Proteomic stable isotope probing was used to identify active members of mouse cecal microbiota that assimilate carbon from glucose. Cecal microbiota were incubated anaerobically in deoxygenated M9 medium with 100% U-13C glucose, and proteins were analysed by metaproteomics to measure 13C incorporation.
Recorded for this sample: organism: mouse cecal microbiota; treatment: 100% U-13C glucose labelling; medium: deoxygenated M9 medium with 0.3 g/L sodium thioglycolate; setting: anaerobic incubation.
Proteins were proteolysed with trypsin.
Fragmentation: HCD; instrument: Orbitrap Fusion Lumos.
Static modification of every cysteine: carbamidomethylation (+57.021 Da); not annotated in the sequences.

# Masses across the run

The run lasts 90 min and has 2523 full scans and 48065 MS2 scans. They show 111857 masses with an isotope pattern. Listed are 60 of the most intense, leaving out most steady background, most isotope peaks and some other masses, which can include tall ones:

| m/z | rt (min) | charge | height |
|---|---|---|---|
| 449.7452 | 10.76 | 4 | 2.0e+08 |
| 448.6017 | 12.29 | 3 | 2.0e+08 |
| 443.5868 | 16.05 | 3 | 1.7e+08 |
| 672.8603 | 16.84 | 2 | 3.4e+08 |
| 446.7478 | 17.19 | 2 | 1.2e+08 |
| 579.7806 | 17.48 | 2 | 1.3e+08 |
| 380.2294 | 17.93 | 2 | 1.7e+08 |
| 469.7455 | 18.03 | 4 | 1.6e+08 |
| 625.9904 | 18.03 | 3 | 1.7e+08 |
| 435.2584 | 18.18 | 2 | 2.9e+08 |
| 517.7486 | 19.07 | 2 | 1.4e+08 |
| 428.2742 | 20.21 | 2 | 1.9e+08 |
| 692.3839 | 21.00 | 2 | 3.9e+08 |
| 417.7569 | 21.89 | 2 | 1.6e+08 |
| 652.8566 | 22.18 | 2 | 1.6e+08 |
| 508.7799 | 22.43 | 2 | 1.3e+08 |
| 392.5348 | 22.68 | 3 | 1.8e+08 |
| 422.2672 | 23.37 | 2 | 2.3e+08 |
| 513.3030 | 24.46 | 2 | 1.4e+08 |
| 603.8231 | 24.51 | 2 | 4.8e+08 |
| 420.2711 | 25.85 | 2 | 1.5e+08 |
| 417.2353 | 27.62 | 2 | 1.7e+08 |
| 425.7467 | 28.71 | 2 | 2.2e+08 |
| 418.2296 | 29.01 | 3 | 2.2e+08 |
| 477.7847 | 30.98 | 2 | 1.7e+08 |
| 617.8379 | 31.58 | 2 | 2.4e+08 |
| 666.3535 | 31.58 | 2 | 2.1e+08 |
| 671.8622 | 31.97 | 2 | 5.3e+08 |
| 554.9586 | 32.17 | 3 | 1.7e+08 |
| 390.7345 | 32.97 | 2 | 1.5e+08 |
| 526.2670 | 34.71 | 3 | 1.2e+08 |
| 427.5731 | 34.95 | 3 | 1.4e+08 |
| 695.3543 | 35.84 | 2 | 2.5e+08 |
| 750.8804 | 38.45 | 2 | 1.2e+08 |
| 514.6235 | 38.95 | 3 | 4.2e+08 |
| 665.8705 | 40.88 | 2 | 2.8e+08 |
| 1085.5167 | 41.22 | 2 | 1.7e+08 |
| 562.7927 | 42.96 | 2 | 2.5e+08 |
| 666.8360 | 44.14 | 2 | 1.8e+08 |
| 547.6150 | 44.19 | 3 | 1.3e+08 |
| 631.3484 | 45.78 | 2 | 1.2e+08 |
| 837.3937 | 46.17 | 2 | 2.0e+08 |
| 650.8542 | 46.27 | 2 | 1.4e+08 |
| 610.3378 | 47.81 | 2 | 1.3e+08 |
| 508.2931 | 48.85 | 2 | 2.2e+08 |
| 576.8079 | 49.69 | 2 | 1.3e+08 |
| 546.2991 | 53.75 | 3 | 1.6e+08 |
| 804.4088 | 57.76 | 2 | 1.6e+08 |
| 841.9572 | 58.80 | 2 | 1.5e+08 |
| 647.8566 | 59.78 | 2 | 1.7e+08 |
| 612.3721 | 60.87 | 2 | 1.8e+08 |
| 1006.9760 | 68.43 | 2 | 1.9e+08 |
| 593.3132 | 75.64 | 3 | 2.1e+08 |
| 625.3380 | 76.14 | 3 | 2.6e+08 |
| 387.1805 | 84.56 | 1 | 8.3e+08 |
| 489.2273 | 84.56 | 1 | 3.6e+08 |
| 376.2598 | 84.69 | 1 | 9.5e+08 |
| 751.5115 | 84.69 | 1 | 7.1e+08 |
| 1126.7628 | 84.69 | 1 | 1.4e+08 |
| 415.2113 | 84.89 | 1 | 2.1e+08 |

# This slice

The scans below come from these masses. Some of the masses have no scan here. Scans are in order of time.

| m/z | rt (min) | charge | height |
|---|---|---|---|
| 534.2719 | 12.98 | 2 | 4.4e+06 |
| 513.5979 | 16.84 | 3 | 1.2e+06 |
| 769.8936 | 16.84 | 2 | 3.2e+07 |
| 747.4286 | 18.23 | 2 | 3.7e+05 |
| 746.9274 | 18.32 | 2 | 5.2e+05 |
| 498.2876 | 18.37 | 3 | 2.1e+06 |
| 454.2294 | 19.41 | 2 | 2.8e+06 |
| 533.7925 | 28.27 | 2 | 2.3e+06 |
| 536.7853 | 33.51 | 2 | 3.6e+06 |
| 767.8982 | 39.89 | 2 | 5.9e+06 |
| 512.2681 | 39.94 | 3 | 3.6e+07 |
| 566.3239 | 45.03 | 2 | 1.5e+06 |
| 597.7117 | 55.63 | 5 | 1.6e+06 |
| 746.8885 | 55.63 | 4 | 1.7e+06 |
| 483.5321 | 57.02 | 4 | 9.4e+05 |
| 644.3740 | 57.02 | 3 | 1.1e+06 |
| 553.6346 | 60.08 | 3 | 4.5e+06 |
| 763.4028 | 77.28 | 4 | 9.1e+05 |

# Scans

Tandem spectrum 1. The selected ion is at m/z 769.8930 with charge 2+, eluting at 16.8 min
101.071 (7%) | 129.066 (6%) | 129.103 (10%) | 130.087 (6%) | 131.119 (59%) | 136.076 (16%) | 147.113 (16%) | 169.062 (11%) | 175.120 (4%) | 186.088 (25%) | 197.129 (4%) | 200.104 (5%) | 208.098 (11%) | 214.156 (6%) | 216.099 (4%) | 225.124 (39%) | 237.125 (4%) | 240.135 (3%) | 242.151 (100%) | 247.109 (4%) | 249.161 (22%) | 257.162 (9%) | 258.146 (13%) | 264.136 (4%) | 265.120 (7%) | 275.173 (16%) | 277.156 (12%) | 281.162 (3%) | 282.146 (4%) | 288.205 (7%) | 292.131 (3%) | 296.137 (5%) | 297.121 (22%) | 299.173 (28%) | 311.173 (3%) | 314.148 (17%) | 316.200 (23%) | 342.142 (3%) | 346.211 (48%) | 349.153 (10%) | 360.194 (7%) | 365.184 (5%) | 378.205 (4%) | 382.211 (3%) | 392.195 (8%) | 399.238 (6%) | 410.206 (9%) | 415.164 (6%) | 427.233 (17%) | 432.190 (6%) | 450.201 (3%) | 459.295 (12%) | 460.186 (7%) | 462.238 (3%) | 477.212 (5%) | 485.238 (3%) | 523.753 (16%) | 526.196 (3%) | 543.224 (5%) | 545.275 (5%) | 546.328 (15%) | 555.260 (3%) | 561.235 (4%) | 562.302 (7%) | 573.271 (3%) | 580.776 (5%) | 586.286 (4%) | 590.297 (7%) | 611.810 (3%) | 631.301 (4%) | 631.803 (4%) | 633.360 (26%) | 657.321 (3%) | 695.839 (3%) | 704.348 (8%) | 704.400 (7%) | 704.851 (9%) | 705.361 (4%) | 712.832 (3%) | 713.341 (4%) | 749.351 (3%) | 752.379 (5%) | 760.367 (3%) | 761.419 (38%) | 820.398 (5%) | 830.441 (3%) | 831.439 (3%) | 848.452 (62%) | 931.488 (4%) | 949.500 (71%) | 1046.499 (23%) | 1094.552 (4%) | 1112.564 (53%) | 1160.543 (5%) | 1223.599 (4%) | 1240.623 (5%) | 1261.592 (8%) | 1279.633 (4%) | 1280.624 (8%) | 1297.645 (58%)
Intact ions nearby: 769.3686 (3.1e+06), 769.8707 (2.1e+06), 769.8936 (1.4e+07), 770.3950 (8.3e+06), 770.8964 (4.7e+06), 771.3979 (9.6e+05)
Putative peptide: LQGQYTSGASSIAQK
Estimated probability: 99%
Peak identities: 101.071: imm. Q, 129.066: int(GA), 129.103: y1-H2O, 130.087: y1-NH3, 136.076: imm. Y, 147.113: y1, 186.088: int(QG), 200.104: int(AQ), 214.156: a2, 216.099: int(SGA), 225.124: b2-NH3, 237.125: int(YT-CO), 242.151: b2, 247.109: int(YT-H2O), 257.162: y2-H2O, 258.146: y2-NH3, 264.136: int(QY-CO), 265.120: int(YT), 275.173: y2, 281.162: b3-H2O, 282.146: b3-NH3, 292.131: int(QY), 299.173: b3, 314.148: int(QGQ), 346.211: y3, 349.153: int(GQY), 399.238: a4, 410.206: b4-NH3, 427.233: b4, 450.201: int(GQYT), 459.295: y4, 477.212: int(QGQY), 546.328: y5, 562.302: a5, 573.271: b5-NH3, 590.297: b5, 611.810: y12-H2O++, 633.360: y6, 704.348: y14-H2O++, 704.400: y7, 704.851: y14-H2O++ M+1, 760.367: b7-H2O, 761.419: y8, 830.441: y9-H2O, 831.439: y9-H2O M+1, 848.452: y9, 931.488: y10-H2O, 949.500: y10, 1094.552: y11-H2O, 1112.564: y11, 1223.599: y12-NH3, 1240.623: y12, 1279.633: y13-H2O, 1280.624: y13-NH3, 1297.645: y13

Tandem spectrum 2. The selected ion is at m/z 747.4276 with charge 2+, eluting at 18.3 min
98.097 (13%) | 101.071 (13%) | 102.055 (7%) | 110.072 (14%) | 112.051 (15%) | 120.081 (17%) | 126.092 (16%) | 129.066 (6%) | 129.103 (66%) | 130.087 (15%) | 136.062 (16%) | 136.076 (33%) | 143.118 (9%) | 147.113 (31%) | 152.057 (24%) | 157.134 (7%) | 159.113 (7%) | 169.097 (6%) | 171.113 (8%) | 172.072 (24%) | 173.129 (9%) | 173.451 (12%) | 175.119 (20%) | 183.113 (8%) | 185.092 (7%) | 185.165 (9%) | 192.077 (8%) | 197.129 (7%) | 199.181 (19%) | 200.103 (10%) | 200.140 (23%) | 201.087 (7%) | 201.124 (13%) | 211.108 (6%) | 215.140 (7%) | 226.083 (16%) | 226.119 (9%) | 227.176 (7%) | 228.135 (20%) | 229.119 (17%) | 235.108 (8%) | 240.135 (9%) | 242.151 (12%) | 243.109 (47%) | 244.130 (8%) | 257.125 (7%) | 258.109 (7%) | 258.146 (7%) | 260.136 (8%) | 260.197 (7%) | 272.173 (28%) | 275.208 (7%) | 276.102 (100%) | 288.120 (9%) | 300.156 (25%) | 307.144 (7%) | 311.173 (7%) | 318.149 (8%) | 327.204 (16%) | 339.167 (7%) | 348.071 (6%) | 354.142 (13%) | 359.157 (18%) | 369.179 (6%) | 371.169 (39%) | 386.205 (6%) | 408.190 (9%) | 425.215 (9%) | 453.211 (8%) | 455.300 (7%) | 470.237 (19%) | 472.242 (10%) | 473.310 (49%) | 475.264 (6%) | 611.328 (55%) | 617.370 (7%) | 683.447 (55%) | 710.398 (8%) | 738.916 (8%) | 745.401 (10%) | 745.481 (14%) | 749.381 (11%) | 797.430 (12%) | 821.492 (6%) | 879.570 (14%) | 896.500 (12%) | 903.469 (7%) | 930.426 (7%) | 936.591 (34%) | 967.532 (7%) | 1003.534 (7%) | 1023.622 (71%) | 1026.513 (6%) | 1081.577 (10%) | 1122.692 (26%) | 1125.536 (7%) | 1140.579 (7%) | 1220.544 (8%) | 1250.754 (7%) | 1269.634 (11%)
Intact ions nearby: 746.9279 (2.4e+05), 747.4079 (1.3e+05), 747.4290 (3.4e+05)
Putative peptide: NGAQVSGPVPLPTKK via the M+1 peak
Estimated probability: 99%
Peak identities: 101.071: imm. Q, 129.103: y1-H2O, 130.087: y1-NH3, 147.113: y1, 172.072: b2, 226.083: b3-NH3, 226.119: int(VSG-H2O), 243.109: b3, 244.130: int(VSG), 257.125: int(GAQ), 275.208: y2, 327.204: int(PTK), 354.142: b4-NH3, 371.169: b4, 386.205: int(AQVS), 453.211: b5-NH3, 455.300: y4-H2O, 470.237: b5, 473.310: y4, 617.370: y12-NH3++, 683.447: y6, 879.570: y8, 936.591: y9, 1023.622: y10, 1122.692: y11, 1250.754: y12

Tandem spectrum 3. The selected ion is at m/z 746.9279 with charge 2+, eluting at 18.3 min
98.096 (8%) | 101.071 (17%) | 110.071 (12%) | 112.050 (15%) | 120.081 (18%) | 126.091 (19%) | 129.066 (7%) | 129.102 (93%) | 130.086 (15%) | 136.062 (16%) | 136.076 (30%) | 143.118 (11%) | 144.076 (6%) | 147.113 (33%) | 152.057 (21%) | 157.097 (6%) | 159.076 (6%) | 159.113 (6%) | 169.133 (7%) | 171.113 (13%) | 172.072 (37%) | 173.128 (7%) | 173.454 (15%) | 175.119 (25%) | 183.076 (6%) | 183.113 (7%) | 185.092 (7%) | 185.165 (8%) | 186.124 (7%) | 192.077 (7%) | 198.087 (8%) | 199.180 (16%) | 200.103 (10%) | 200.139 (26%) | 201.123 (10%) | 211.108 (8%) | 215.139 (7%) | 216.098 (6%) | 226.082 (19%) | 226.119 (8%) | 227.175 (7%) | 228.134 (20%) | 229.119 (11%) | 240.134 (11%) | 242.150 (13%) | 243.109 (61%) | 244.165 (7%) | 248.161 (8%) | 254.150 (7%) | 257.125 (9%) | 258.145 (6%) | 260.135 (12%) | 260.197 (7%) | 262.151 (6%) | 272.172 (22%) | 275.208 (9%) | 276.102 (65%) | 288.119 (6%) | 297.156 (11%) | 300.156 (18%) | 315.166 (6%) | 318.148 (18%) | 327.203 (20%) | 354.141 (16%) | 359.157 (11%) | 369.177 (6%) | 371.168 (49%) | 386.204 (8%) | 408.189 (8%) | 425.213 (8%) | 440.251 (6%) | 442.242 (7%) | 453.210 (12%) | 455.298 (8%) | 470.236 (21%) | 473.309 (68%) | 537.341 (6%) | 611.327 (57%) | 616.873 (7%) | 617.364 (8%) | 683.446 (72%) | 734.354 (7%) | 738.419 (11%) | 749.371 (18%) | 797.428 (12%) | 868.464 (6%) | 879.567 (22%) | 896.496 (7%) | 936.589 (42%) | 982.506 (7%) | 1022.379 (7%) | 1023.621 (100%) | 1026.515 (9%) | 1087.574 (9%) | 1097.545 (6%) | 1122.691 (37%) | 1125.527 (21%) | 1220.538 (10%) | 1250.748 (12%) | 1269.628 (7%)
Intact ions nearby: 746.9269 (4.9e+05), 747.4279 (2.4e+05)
Putative peptide: NGAQVSGPVPLPTKK
Estimated probability: 99%
Peak identities: 101.071: imm. Q, 129.102: y1-H2O, 130.086: y1-NH3, 144.076: a2, 147.113: y1, 172.072: b2, 226.082: b3-NH3, 243.109: b3, 254.150: int(GPV), 257.125: int(GAQ), 275.208: y2, 297.156: int(QVS-H2O), 315.166: int(QVS), 327.203: int(PTK), 354.141: b4-NH3, 371.168: b4, 386.204: int(AQVS), 442.242: a5, 453.210: b5-NH3, 455.298: y4-H2O, 470.236: b5, 473.309: y4, 537.341: int(PLPTK), 616.873: y12-H2O++, 617.364: y12-NH3++, 683.446: y6, 738.419: p-NH3++, 879.567: y8, 936.589: y9, 1023.621: y10, 1122.691: y11, 1250.748: y12

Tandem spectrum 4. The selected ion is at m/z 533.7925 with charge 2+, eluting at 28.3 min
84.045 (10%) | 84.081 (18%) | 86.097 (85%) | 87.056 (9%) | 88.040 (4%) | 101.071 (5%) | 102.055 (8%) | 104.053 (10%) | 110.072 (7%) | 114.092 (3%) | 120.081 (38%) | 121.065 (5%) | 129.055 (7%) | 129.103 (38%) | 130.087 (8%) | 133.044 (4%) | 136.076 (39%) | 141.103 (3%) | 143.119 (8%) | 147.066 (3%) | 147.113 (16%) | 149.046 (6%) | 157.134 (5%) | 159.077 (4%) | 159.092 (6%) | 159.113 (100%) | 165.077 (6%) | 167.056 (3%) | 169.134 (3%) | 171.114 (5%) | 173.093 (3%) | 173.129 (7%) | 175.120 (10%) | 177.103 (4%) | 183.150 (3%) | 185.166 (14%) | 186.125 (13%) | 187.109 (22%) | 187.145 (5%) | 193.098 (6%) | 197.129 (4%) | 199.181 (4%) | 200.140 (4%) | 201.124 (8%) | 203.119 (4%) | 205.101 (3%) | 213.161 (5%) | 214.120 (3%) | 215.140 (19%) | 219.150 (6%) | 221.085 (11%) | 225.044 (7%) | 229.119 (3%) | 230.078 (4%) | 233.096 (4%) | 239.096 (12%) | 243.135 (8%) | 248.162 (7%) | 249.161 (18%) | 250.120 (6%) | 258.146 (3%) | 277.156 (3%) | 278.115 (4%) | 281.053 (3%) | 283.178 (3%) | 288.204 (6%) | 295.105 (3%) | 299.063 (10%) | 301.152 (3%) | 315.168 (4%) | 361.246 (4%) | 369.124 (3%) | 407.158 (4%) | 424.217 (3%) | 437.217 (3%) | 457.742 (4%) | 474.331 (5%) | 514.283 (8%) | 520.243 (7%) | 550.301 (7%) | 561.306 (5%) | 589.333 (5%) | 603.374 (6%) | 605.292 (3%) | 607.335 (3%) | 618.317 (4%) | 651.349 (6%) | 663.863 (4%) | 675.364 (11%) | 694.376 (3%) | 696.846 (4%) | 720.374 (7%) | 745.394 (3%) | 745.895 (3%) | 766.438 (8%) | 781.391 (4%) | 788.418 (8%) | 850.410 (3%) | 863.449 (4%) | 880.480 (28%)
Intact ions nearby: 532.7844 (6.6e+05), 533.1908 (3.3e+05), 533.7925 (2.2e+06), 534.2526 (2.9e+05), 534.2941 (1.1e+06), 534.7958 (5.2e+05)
Putative peptide: SVNYELITK
Estimated probability: 99%
Peak identities: 84.045: imm. E-H2O, 84.081: imm. K-NH3, 86.097: imm. L/I, 87.056: imm. N, 102.055: imm. E, 129.103: y1-H2O, 130.087: y1-NH3, 136.076: imm. Y, 147.113: y1, 159.113: a2, 187.109: b2, 248.162: y2, 301.152: b3, 361.246: y3, 407.158: int(NYE), 474.331: y4, 520.243: int(NYEL), 603.374: y5, 766.438: y6, 863.449: y7-NH3, 880.480: y7

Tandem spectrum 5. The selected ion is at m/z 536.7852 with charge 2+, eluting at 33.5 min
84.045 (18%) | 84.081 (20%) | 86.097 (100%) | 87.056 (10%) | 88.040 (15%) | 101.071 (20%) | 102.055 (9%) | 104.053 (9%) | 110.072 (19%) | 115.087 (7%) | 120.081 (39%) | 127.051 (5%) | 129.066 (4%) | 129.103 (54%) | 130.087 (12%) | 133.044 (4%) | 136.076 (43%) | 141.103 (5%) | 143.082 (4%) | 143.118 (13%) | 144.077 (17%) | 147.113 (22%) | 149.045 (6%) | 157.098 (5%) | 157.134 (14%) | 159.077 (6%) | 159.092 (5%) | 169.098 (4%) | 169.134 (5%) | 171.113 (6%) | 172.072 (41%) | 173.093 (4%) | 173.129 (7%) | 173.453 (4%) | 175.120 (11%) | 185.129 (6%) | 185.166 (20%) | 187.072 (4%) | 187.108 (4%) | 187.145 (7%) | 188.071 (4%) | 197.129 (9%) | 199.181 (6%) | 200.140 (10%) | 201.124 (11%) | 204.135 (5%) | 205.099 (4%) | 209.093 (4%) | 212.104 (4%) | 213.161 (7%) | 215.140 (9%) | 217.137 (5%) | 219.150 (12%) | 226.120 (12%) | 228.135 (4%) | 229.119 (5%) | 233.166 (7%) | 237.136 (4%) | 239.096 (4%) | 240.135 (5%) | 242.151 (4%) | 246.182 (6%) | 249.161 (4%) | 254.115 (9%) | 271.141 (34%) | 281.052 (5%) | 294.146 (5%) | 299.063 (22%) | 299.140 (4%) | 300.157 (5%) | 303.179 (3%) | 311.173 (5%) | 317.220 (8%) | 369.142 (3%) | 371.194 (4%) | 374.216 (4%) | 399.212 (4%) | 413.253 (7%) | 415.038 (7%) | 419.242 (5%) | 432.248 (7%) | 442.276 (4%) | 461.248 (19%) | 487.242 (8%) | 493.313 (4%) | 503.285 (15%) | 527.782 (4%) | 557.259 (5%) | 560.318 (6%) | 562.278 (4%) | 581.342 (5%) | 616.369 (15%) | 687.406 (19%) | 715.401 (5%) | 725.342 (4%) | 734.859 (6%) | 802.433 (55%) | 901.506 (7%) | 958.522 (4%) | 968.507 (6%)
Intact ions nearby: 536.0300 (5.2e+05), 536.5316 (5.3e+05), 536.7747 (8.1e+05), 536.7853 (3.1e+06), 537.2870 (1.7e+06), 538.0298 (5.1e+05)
Putative peptide: NGVDALADAVK
Estimated probability: 99%
Peak identities: 84.081: imm. K-NH3, 86.097: imm. L/I, 87.056: a1, 88.040: imm. D, 129.103: y1-H2O, 130.087: y1-NH3, 144.077: a2, 147.113: y1, 172.072: b2, 246.182: y2, 254.115: b3-NH3, 271.141: b3, 300.157: int(DAL), 317.220: y3, 369.142: b4-NH3, 371.194: int(DALA), 432.248: y4, 503.285: y5, 527.782: p-H2O++, 616.369: y6, 687.406: y7, 802.433: y8, 901.506: y9, 958.522: y10

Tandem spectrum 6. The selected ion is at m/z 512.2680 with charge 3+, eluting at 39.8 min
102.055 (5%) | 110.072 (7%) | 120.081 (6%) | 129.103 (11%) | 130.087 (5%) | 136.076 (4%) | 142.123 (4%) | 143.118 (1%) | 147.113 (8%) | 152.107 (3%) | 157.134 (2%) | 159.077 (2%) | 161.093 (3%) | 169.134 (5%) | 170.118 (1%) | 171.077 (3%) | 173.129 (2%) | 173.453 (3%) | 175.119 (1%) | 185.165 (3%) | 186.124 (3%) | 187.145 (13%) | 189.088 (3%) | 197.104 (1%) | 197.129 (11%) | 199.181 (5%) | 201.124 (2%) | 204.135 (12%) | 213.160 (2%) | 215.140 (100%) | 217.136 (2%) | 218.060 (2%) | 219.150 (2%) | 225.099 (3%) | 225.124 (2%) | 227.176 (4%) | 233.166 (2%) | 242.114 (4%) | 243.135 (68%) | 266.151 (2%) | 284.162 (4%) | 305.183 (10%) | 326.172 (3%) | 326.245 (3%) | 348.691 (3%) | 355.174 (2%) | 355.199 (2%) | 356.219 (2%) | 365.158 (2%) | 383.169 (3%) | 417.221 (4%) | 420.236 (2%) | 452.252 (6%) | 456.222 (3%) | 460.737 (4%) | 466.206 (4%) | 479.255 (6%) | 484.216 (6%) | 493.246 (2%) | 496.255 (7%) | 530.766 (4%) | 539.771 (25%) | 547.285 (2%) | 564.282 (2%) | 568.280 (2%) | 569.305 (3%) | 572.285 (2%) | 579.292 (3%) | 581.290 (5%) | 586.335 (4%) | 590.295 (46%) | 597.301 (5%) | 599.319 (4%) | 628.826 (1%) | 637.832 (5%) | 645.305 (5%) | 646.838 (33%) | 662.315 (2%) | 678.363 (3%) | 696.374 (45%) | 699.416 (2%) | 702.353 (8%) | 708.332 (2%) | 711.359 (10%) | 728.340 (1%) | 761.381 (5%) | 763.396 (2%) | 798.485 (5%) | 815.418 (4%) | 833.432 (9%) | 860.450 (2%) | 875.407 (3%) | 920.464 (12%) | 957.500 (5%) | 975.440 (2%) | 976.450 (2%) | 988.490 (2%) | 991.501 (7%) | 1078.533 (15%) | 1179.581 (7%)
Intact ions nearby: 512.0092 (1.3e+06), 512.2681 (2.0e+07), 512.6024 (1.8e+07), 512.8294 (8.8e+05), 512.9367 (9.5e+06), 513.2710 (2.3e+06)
Putative peptide: LEITSASHPFFTGK
Estimated probability: 99%
Peak identities: 102.055: imm. E, 110.072: imm. H, 120.081: imm. F, 129.103: y1-H2O, 130.087: y1-NH3, 147.113: y1, 159.077: int(SA), 161.093: int(TS-CO), 171.077: int(TS-H2O), 186.124: y2-H2O, 189.088: int(TS), 197.104: int(SH-CO), 204.135: y2, 215.140: a2, 225.099: int(SH), 225.124: b2-H2O, 243.135: b2, 305.183: y3, 348.691: y6++, 356.219: b3, 383.169: int(SASH), 417.221: y7++, 452.252: y4, 460.737: y8++, 493.246: int(PFFT), 496.255: y9++, 530.766: y10-H2O++, 539.771: y10++, 581.290: y11-H2O++, 590.295: y11++, 599.319: y5, 637.832: y12-H2O++, 646.838: y12++, 678.363: y6-H2O, 696.374: y6, 711.359: y13++, 815.418: y7-H2O, 833.432: y7, 920.464: y8, 991.501: y9, 1078.533: y10, 1179.581: y11

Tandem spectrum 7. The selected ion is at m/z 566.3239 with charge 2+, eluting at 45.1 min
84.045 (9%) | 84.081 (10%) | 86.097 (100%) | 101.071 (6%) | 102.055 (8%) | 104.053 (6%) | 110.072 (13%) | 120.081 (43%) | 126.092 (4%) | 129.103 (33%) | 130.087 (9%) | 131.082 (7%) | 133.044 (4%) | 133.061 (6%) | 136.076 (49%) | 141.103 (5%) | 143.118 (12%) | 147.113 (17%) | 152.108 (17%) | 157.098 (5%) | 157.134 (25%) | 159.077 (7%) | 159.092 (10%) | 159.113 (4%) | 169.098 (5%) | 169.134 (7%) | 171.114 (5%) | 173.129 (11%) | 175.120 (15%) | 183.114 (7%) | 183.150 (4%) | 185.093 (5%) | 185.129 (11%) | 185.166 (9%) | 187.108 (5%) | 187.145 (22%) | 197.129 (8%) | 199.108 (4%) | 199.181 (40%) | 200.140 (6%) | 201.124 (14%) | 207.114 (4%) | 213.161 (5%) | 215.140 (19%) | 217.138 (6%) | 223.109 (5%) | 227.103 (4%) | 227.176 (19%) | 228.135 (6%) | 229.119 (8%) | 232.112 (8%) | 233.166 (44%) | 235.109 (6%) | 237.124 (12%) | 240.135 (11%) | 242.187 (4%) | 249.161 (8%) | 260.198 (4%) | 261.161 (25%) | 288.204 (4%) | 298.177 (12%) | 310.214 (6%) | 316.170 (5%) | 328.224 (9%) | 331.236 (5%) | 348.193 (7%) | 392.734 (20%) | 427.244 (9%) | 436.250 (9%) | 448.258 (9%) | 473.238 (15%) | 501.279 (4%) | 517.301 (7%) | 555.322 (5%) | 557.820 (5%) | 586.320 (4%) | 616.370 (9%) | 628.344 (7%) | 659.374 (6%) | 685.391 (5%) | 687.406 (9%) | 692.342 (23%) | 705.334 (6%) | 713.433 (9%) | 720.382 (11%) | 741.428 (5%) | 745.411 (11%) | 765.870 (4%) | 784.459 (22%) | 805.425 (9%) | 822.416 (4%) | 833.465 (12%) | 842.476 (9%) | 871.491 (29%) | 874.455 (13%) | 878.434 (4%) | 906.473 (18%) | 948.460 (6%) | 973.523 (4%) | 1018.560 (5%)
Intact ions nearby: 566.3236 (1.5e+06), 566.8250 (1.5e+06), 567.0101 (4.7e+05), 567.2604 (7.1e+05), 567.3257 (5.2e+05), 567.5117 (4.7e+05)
Putative peptide: IFSPAVADALK
Estimated probability: 99%
Peak identities: 84.081: imm. K-NH3, 86.097: imm. L/I, 120.081: imm. F, 129.103: y1-H2O, 130.087: y1-NH3, 147.113: y1, 233.166: a2, 242.187: y2-H2O, 260.198: y2, 261.161: b2, 331.236: y3, 348.193: b3, 392.734: y8++, 427.244: y9-H2O++, 436.250: y9++, 517.301: y5, 616.370: y6, 687.406: y7, 784.459: y8, 871.491: y9, 1018.560: y10

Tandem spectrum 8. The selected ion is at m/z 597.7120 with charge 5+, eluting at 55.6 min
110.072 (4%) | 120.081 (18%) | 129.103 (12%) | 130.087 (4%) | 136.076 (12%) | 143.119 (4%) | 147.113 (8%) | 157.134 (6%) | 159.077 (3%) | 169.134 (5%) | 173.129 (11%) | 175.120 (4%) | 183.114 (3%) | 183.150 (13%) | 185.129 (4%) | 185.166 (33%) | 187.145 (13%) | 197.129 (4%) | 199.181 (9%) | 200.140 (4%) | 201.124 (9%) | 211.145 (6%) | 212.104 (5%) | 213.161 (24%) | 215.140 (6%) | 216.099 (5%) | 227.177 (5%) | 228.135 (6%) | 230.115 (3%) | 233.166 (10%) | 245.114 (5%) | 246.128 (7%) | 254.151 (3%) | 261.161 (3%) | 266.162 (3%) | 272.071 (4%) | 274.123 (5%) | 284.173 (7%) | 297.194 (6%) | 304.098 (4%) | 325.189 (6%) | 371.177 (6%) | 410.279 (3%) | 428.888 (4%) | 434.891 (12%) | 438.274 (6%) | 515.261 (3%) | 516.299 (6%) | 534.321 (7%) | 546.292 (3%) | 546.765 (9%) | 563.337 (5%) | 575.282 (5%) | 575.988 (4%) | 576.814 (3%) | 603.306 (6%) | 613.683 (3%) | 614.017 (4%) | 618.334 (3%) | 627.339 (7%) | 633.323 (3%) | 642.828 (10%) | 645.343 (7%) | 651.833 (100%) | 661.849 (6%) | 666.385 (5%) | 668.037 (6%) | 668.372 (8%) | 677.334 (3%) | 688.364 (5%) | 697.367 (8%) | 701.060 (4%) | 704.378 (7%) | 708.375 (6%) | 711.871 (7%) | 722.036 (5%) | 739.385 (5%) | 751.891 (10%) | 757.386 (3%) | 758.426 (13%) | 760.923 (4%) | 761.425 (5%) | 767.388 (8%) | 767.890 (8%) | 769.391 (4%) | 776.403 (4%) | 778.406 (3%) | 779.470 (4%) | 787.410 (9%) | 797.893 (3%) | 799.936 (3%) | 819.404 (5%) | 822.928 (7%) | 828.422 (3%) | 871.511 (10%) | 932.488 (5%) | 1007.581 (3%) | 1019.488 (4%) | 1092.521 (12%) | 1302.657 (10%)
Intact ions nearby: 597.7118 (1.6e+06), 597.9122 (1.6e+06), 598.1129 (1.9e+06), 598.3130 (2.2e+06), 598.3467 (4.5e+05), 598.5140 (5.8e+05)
Putative peptide: VLINIQHYGNTSAASIPLCLDEYKHK
Estimated probability: 99%
Peak identities: 110.072: imm. H, 129.103: y1-H2O, 130.087: y1-NH3, 136.076: imm. Y, 147.113: y1, 159.077: int(SA), 173.129: int(SI-CO), 183.114: int(SI-H2O), 183.150: int(IP-CO), 185.166: a2, 199.181: int(LI-CO), 200.140: int(IN-CO), 201.124: int(SI), 211.145: int(IP), 212.104: int(SAA-H2O), 213.161: b2, 216.099: int(NT), 227.177: int(LI), 228.135: int(IN), 230.115: int(SAA), 246.128: int(LC-CO), 266.162: y2-H2O, 274.123: int(LC), 284.173: y2, 371.177: int(PLC), 434.891: y10+++, 546.765: y8++, 576.814: b10++, 603.306: y9++, 618.334: b11-H2O++, 627.339: b11++, 642.828: y10-H2O++, 651.833: y10++, 661.849: b12-H2O++, 697.367: b13-H2O++, 704.378: y5, 708.375: y11++, 751.891: y12++, 776.403: b15-H2O++, 778.406: y13-H2O++, 787.410: y13++, 819.404: y6, 822.928: y14++, 932.488: y7, 1092.521: y8, 1302.657: y10
Further peaks fit a co-eluting peptide: GMDIIFVTTAK (2+), giving 304.098: b3, 666.385: y6, 677.334: b6, 779.470: y7, 1007.581: y9

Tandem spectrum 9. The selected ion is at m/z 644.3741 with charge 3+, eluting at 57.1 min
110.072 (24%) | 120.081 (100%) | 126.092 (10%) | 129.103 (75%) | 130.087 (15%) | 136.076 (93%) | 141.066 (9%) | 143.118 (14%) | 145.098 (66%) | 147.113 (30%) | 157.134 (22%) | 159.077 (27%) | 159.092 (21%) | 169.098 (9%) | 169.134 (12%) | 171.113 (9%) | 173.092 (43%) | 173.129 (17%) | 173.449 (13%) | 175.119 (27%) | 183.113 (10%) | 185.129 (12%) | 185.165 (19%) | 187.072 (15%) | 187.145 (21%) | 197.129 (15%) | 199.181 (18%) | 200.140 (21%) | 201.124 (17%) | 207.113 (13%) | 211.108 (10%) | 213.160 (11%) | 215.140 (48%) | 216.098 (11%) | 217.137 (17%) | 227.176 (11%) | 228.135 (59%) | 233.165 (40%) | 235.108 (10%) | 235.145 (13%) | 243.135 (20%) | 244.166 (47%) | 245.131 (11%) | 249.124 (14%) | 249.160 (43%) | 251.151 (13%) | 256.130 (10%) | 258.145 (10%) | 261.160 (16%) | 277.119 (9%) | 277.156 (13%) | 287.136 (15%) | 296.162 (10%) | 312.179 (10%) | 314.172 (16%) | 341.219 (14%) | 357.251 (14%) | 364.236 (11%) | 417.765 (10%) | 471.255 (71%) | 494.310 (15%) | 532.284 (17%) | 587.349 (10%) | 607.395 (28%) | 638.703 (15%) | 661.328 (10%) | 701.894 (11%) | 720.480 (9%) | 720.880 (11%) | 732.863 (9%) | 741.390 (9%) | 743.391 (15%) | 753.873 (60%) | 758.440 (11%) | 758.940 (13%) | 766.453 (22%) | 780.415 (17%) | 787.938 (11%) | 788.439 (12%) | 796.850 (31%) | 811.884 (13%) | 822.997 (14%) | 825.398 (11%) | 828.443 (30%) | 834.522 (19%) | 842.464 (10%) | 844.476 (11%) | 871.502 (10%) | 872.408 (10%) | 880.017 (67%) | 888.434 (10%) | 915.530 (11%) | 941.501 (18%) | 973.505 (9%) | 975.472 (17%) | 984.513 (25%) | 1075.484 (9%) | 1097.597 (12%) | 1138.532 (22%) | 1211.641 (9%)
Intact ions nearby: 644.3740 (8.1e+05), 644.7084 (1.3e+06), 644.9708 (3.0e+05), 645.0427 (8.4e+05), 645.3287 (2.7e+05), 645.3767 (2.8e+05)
Putative peptide: TANLLREEGLNIIHLPK
Estimated probability: 99%
Peak identities: 110.072: imm. H, 129.103: y1-H2O, 130.087: y1-NH3, 145.098: a2, 147.113: y1, 173.092: b2, 244.166: y2, 287.136: b3, 341.219: int(NLL), 357.251: y3, 364.236: int(IIH), 417.765: y7++, 494.310: y4, 607.395: y5, 638.703: p-NH3+++, 720.480: y6, 766.453: y13++, 787.938: b14++, 788.439: b14++ M+1, 822.997: y14++, 834.522: y7, 844.476: b15++, 871.502: y15-NH3++, 880.017: y15++, 915.530: y16++, 984.513: b9, 1097.597: b10, 1211.641: b11

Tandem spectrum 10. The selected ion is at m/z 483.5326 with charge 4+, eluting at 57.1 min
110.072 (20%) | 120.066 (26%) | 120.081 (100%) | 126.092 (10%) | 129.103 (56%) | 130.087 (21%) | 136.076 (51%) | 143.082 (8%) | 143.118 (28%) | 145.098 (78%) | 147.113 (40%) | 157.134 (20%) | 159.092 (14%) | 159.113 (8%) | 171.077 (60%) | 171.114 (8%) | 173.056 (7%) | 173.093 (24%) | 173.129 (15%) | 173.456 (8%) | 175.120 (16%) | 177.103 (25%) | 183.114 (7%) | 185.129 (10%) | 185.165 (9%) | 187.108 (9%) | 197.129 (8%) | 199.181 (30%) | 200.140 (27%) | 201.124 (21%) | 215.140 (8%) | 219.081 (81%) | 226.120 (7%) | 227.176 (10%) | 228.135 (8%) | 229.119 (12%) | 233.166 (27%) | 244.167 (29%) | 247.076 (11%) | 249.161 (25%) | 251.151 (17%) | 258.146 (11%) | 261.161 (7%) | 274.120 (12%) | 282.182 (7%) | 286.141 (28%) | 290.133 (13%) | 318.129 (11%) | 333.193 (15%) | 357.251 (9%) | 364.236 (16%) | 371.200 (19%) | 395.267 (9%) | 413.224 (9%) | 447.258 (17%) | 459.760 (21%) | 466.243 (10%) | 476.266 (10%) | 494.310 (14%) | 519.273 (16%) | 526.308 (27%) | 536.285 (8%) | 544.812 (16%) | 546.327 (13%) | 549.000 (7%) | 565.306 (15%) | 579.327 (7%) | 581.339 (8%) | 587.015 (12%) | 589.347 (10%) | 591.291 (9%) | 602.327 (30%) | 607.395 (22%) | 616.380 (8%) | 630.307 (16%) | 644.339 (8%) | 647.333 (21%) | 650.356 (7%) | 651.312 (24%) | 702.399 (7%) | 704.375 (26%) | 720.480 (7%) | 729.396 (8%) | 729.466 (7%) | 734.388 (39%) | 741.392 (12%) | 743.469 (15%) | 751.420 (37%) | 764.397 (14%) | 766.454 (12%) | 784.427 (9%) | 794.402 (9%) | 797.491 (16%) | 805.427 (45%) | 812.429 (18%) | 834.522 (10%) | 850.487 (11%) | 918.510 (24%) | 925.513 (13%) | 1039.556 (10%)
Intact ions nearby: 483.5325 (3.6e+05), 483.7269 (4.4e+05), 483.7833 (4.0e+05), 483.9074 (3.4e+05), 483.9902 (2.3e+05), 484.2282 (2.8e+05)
The same neutral mass as scan 9, at another charge and at about the same time. Recurring here: scan 9's y1, y2, y3, y4, y5, y6, y7 and y13++.
Putative peptide: TANLLREEGLNIIHLPK
Estimated probability: 99%
Peak identities: 110.072: imm. H, 129.103: y1-H2O, 130.087: y1-NH3, 145.098: a2, 147.113: y1, 173.093: b2, 244.167: y2, 357.251: y3, 494.310: y4, 549.000: y14+++, 587.015: y15+++, 607.395: y5, 720.480: y6, 766.454: y13++, 834.522: y7

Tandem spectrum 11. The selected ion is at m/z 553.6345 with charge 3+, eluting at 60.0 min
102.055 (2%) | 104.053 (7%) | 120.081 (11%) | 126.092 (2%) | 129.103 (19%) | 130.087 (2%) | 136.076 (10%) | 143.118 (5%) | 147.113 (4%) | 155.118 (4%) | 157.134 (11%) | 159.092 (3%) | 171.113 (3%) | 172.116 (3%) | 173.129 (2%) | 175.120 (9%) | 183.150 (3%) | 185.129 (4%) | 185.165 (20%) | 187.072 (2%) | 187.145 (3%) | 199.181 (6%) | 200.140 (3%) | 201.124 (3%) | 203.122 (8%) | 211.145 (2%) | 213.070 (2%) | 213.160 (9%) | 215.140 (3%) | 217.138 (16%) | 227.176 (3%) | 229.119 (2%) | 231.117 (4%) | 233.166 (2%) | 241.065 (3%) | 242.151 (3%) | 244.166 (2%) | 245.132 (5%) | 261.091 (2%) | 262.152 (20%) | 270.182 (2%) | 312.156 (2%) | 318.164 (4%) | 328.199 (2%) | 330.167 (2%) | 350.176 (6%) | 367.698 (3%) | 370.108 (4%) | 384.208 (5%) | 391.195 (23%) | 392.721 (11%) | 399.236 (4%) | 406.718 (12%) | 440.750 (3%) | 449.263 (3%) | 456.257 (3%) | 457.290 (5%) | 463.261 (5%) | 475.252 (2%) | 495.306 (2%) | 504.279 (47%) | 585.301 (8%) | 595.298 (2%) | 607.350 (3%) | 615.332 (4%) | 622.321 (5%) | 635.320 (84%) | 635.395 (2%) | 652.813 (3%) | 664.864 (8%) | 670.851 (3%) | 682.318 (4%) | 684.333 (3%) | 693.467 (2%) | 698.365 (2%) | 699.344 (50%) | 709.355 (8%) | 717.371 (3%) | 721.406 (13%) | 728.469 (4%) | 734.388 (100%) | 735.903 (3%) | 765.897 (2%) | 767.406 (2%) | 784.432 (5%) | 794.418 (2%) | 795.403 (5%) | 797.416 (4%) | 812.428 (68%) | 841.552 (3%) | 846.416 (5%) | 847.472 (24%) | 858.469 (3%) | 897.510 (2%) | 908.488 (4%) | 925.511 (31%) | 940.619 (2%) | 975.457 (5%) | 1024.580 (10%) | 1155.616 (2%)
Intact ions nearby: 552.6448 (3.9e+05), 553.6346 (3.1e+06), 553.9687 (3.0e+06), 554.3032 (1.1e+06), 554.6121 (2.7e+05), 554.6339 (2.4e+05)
Putative peptide: KAGAAGENLLVMLESR
Estimated probability: 99%
Peak identities: 102.055: imm. E, 104.053: imm. M, 175.120: y1, 185.165: int(LV-CO), 187.072: int(GE), 199.181: int(LL-CO), 200.140: b2, 203.122: int(VM-CO), 213.160: int(LV), 217.138: int(ML-CO), 227.176: int(LL), 231.117: int(VM), 245.132: int(ML), 262.152: y2, 312.156: int(LES-H2O), 318.164: y5++, 328.199: b4, 330.167: int(LES), 350.176: b8++, 367.698: y6++, 391.195: y3, 399.236: b5, 406.718: b9++, 456.257: b6, 463.261: b10++, 504.279: y4, 585.301: b7, 622.321: y11-NH3++, 635.320: y5, 682.318: b8-NH3, 699.344: b8, 734.388: y6, 765.897: y15++, 784.432: a9, 794.418: b9-H2O, 795.403: b9-NH3, 812.428: b9, 847.472: y7, 908.488: b10-NH3, 925.511: b10, 1024.580: b11, 1155.616: b12

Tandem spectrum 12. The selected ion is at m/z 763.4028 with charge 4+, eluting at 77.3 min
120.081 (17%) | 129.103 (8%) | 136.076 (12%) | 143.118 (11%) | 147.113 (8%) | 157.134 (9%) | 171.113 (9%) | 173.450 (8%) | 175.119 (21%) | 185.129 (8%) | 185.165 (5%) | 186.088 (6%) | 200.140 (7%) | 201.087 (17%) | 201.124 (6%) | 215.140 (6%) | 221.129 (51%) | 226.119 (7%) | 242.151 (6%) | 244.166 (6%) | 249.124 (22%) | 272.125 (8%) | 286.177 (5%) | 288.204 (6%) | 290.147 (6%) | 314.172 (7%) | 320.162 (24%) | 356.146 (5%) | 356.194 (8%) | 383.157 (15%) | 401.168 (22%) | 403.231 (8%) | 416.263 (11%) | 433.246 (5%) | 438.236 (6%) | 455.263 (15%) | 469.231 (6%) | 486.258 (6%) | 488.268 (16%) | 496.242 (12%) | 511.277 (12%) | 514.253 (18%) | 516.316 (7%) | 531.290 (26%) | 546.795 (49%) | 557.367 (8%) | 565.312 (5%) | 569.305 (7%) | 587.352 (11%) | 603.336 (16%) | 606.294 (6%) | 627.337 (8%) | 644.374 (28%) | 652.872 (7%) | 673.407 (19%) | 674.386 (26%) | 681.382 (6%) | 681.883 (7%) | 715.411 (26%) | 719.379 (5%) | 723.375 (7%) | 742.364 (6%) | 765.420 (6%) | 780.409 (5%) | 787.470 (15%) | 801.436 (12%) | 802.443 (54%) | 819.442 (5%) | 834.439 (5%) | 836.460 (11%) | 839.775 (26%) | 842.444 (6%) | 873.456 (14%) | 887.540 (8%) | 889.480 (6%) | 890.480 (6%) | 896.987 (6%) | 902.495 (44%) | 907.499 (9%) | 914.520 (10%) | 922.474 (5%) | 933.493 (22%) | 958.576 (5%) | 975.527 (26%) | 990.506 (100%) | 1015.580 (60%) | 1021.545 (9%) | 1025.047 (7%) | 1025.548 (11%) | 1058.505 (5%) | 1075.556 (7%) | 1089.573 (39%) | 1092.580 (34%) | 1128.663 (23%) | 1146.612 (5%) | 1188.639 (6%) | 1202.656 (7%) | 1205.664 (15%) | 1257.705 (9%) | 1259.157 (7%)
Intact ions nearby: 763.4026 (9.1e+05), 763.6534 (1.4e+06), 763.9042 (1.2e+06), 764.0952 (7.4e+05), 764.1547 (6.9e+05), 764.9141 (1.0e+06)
Putative peptide: TFALTPEEIANAPKEFEGFATLPLMGKK
Estimated probability: 90%
Peak identities: 120.081: imm. F, 129.103: y1-H2O, 147.113: y1, 221.129: a2, 249.124: b2, 320.162: b3, 433.246: b4, 673.407: y6, 839.775: y23+++, 873.456: y24+++, 887.540: y8, 896.987: y16++, 958.576: y9, 1025.047: y19++, 1025.548: y19++ M+1, 1259.157: y23++

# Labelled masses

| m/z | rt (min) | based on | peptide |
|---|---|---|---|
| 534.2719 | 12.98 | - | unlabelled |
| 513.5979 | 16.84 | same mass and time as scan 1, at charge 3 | LQGQYTSGASSIAQK |
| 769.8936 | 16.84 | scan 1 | LQGQYTSGASSIAQK |
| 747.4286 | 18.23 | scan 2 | NGAQVSGPVPLPTKK via the M+1 peak |
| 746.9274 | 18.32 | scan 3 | NGAQVSGPVPLPTKK |
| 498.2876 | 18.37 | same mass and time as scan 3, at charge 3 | NGAQVSGPVPLPTKK |
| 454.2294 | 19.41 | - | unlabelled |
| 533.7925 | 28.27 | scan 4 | SVNYELITK |
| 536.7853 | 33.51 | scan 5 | NGVDALADAVK |
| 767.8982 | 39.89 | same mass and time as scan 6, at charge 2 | LEITSASHPFFTGK |
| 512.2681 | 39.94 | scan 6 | LEITSASHPFFTGK |
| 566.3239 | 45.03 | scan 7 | IFSPAVADALK |
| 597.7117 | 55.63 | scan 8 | VLINIQHYGNTSAASIPLCLDEYKHK |
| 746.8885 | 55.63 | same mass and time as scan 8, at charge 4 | VLINIQHYGNTSAASIPLCLDEYKHK |
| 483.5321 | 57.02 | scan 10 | TANLLREEGLNIIHLPK |
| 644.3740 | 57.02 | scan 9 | TANLLREEGLNIIHLPK |
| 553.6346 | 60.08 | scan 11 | KAGAAGENLLVMLESR |
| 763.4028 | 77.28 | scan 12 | TFALTPEEIANAPKEFEGFATLPLMGKK |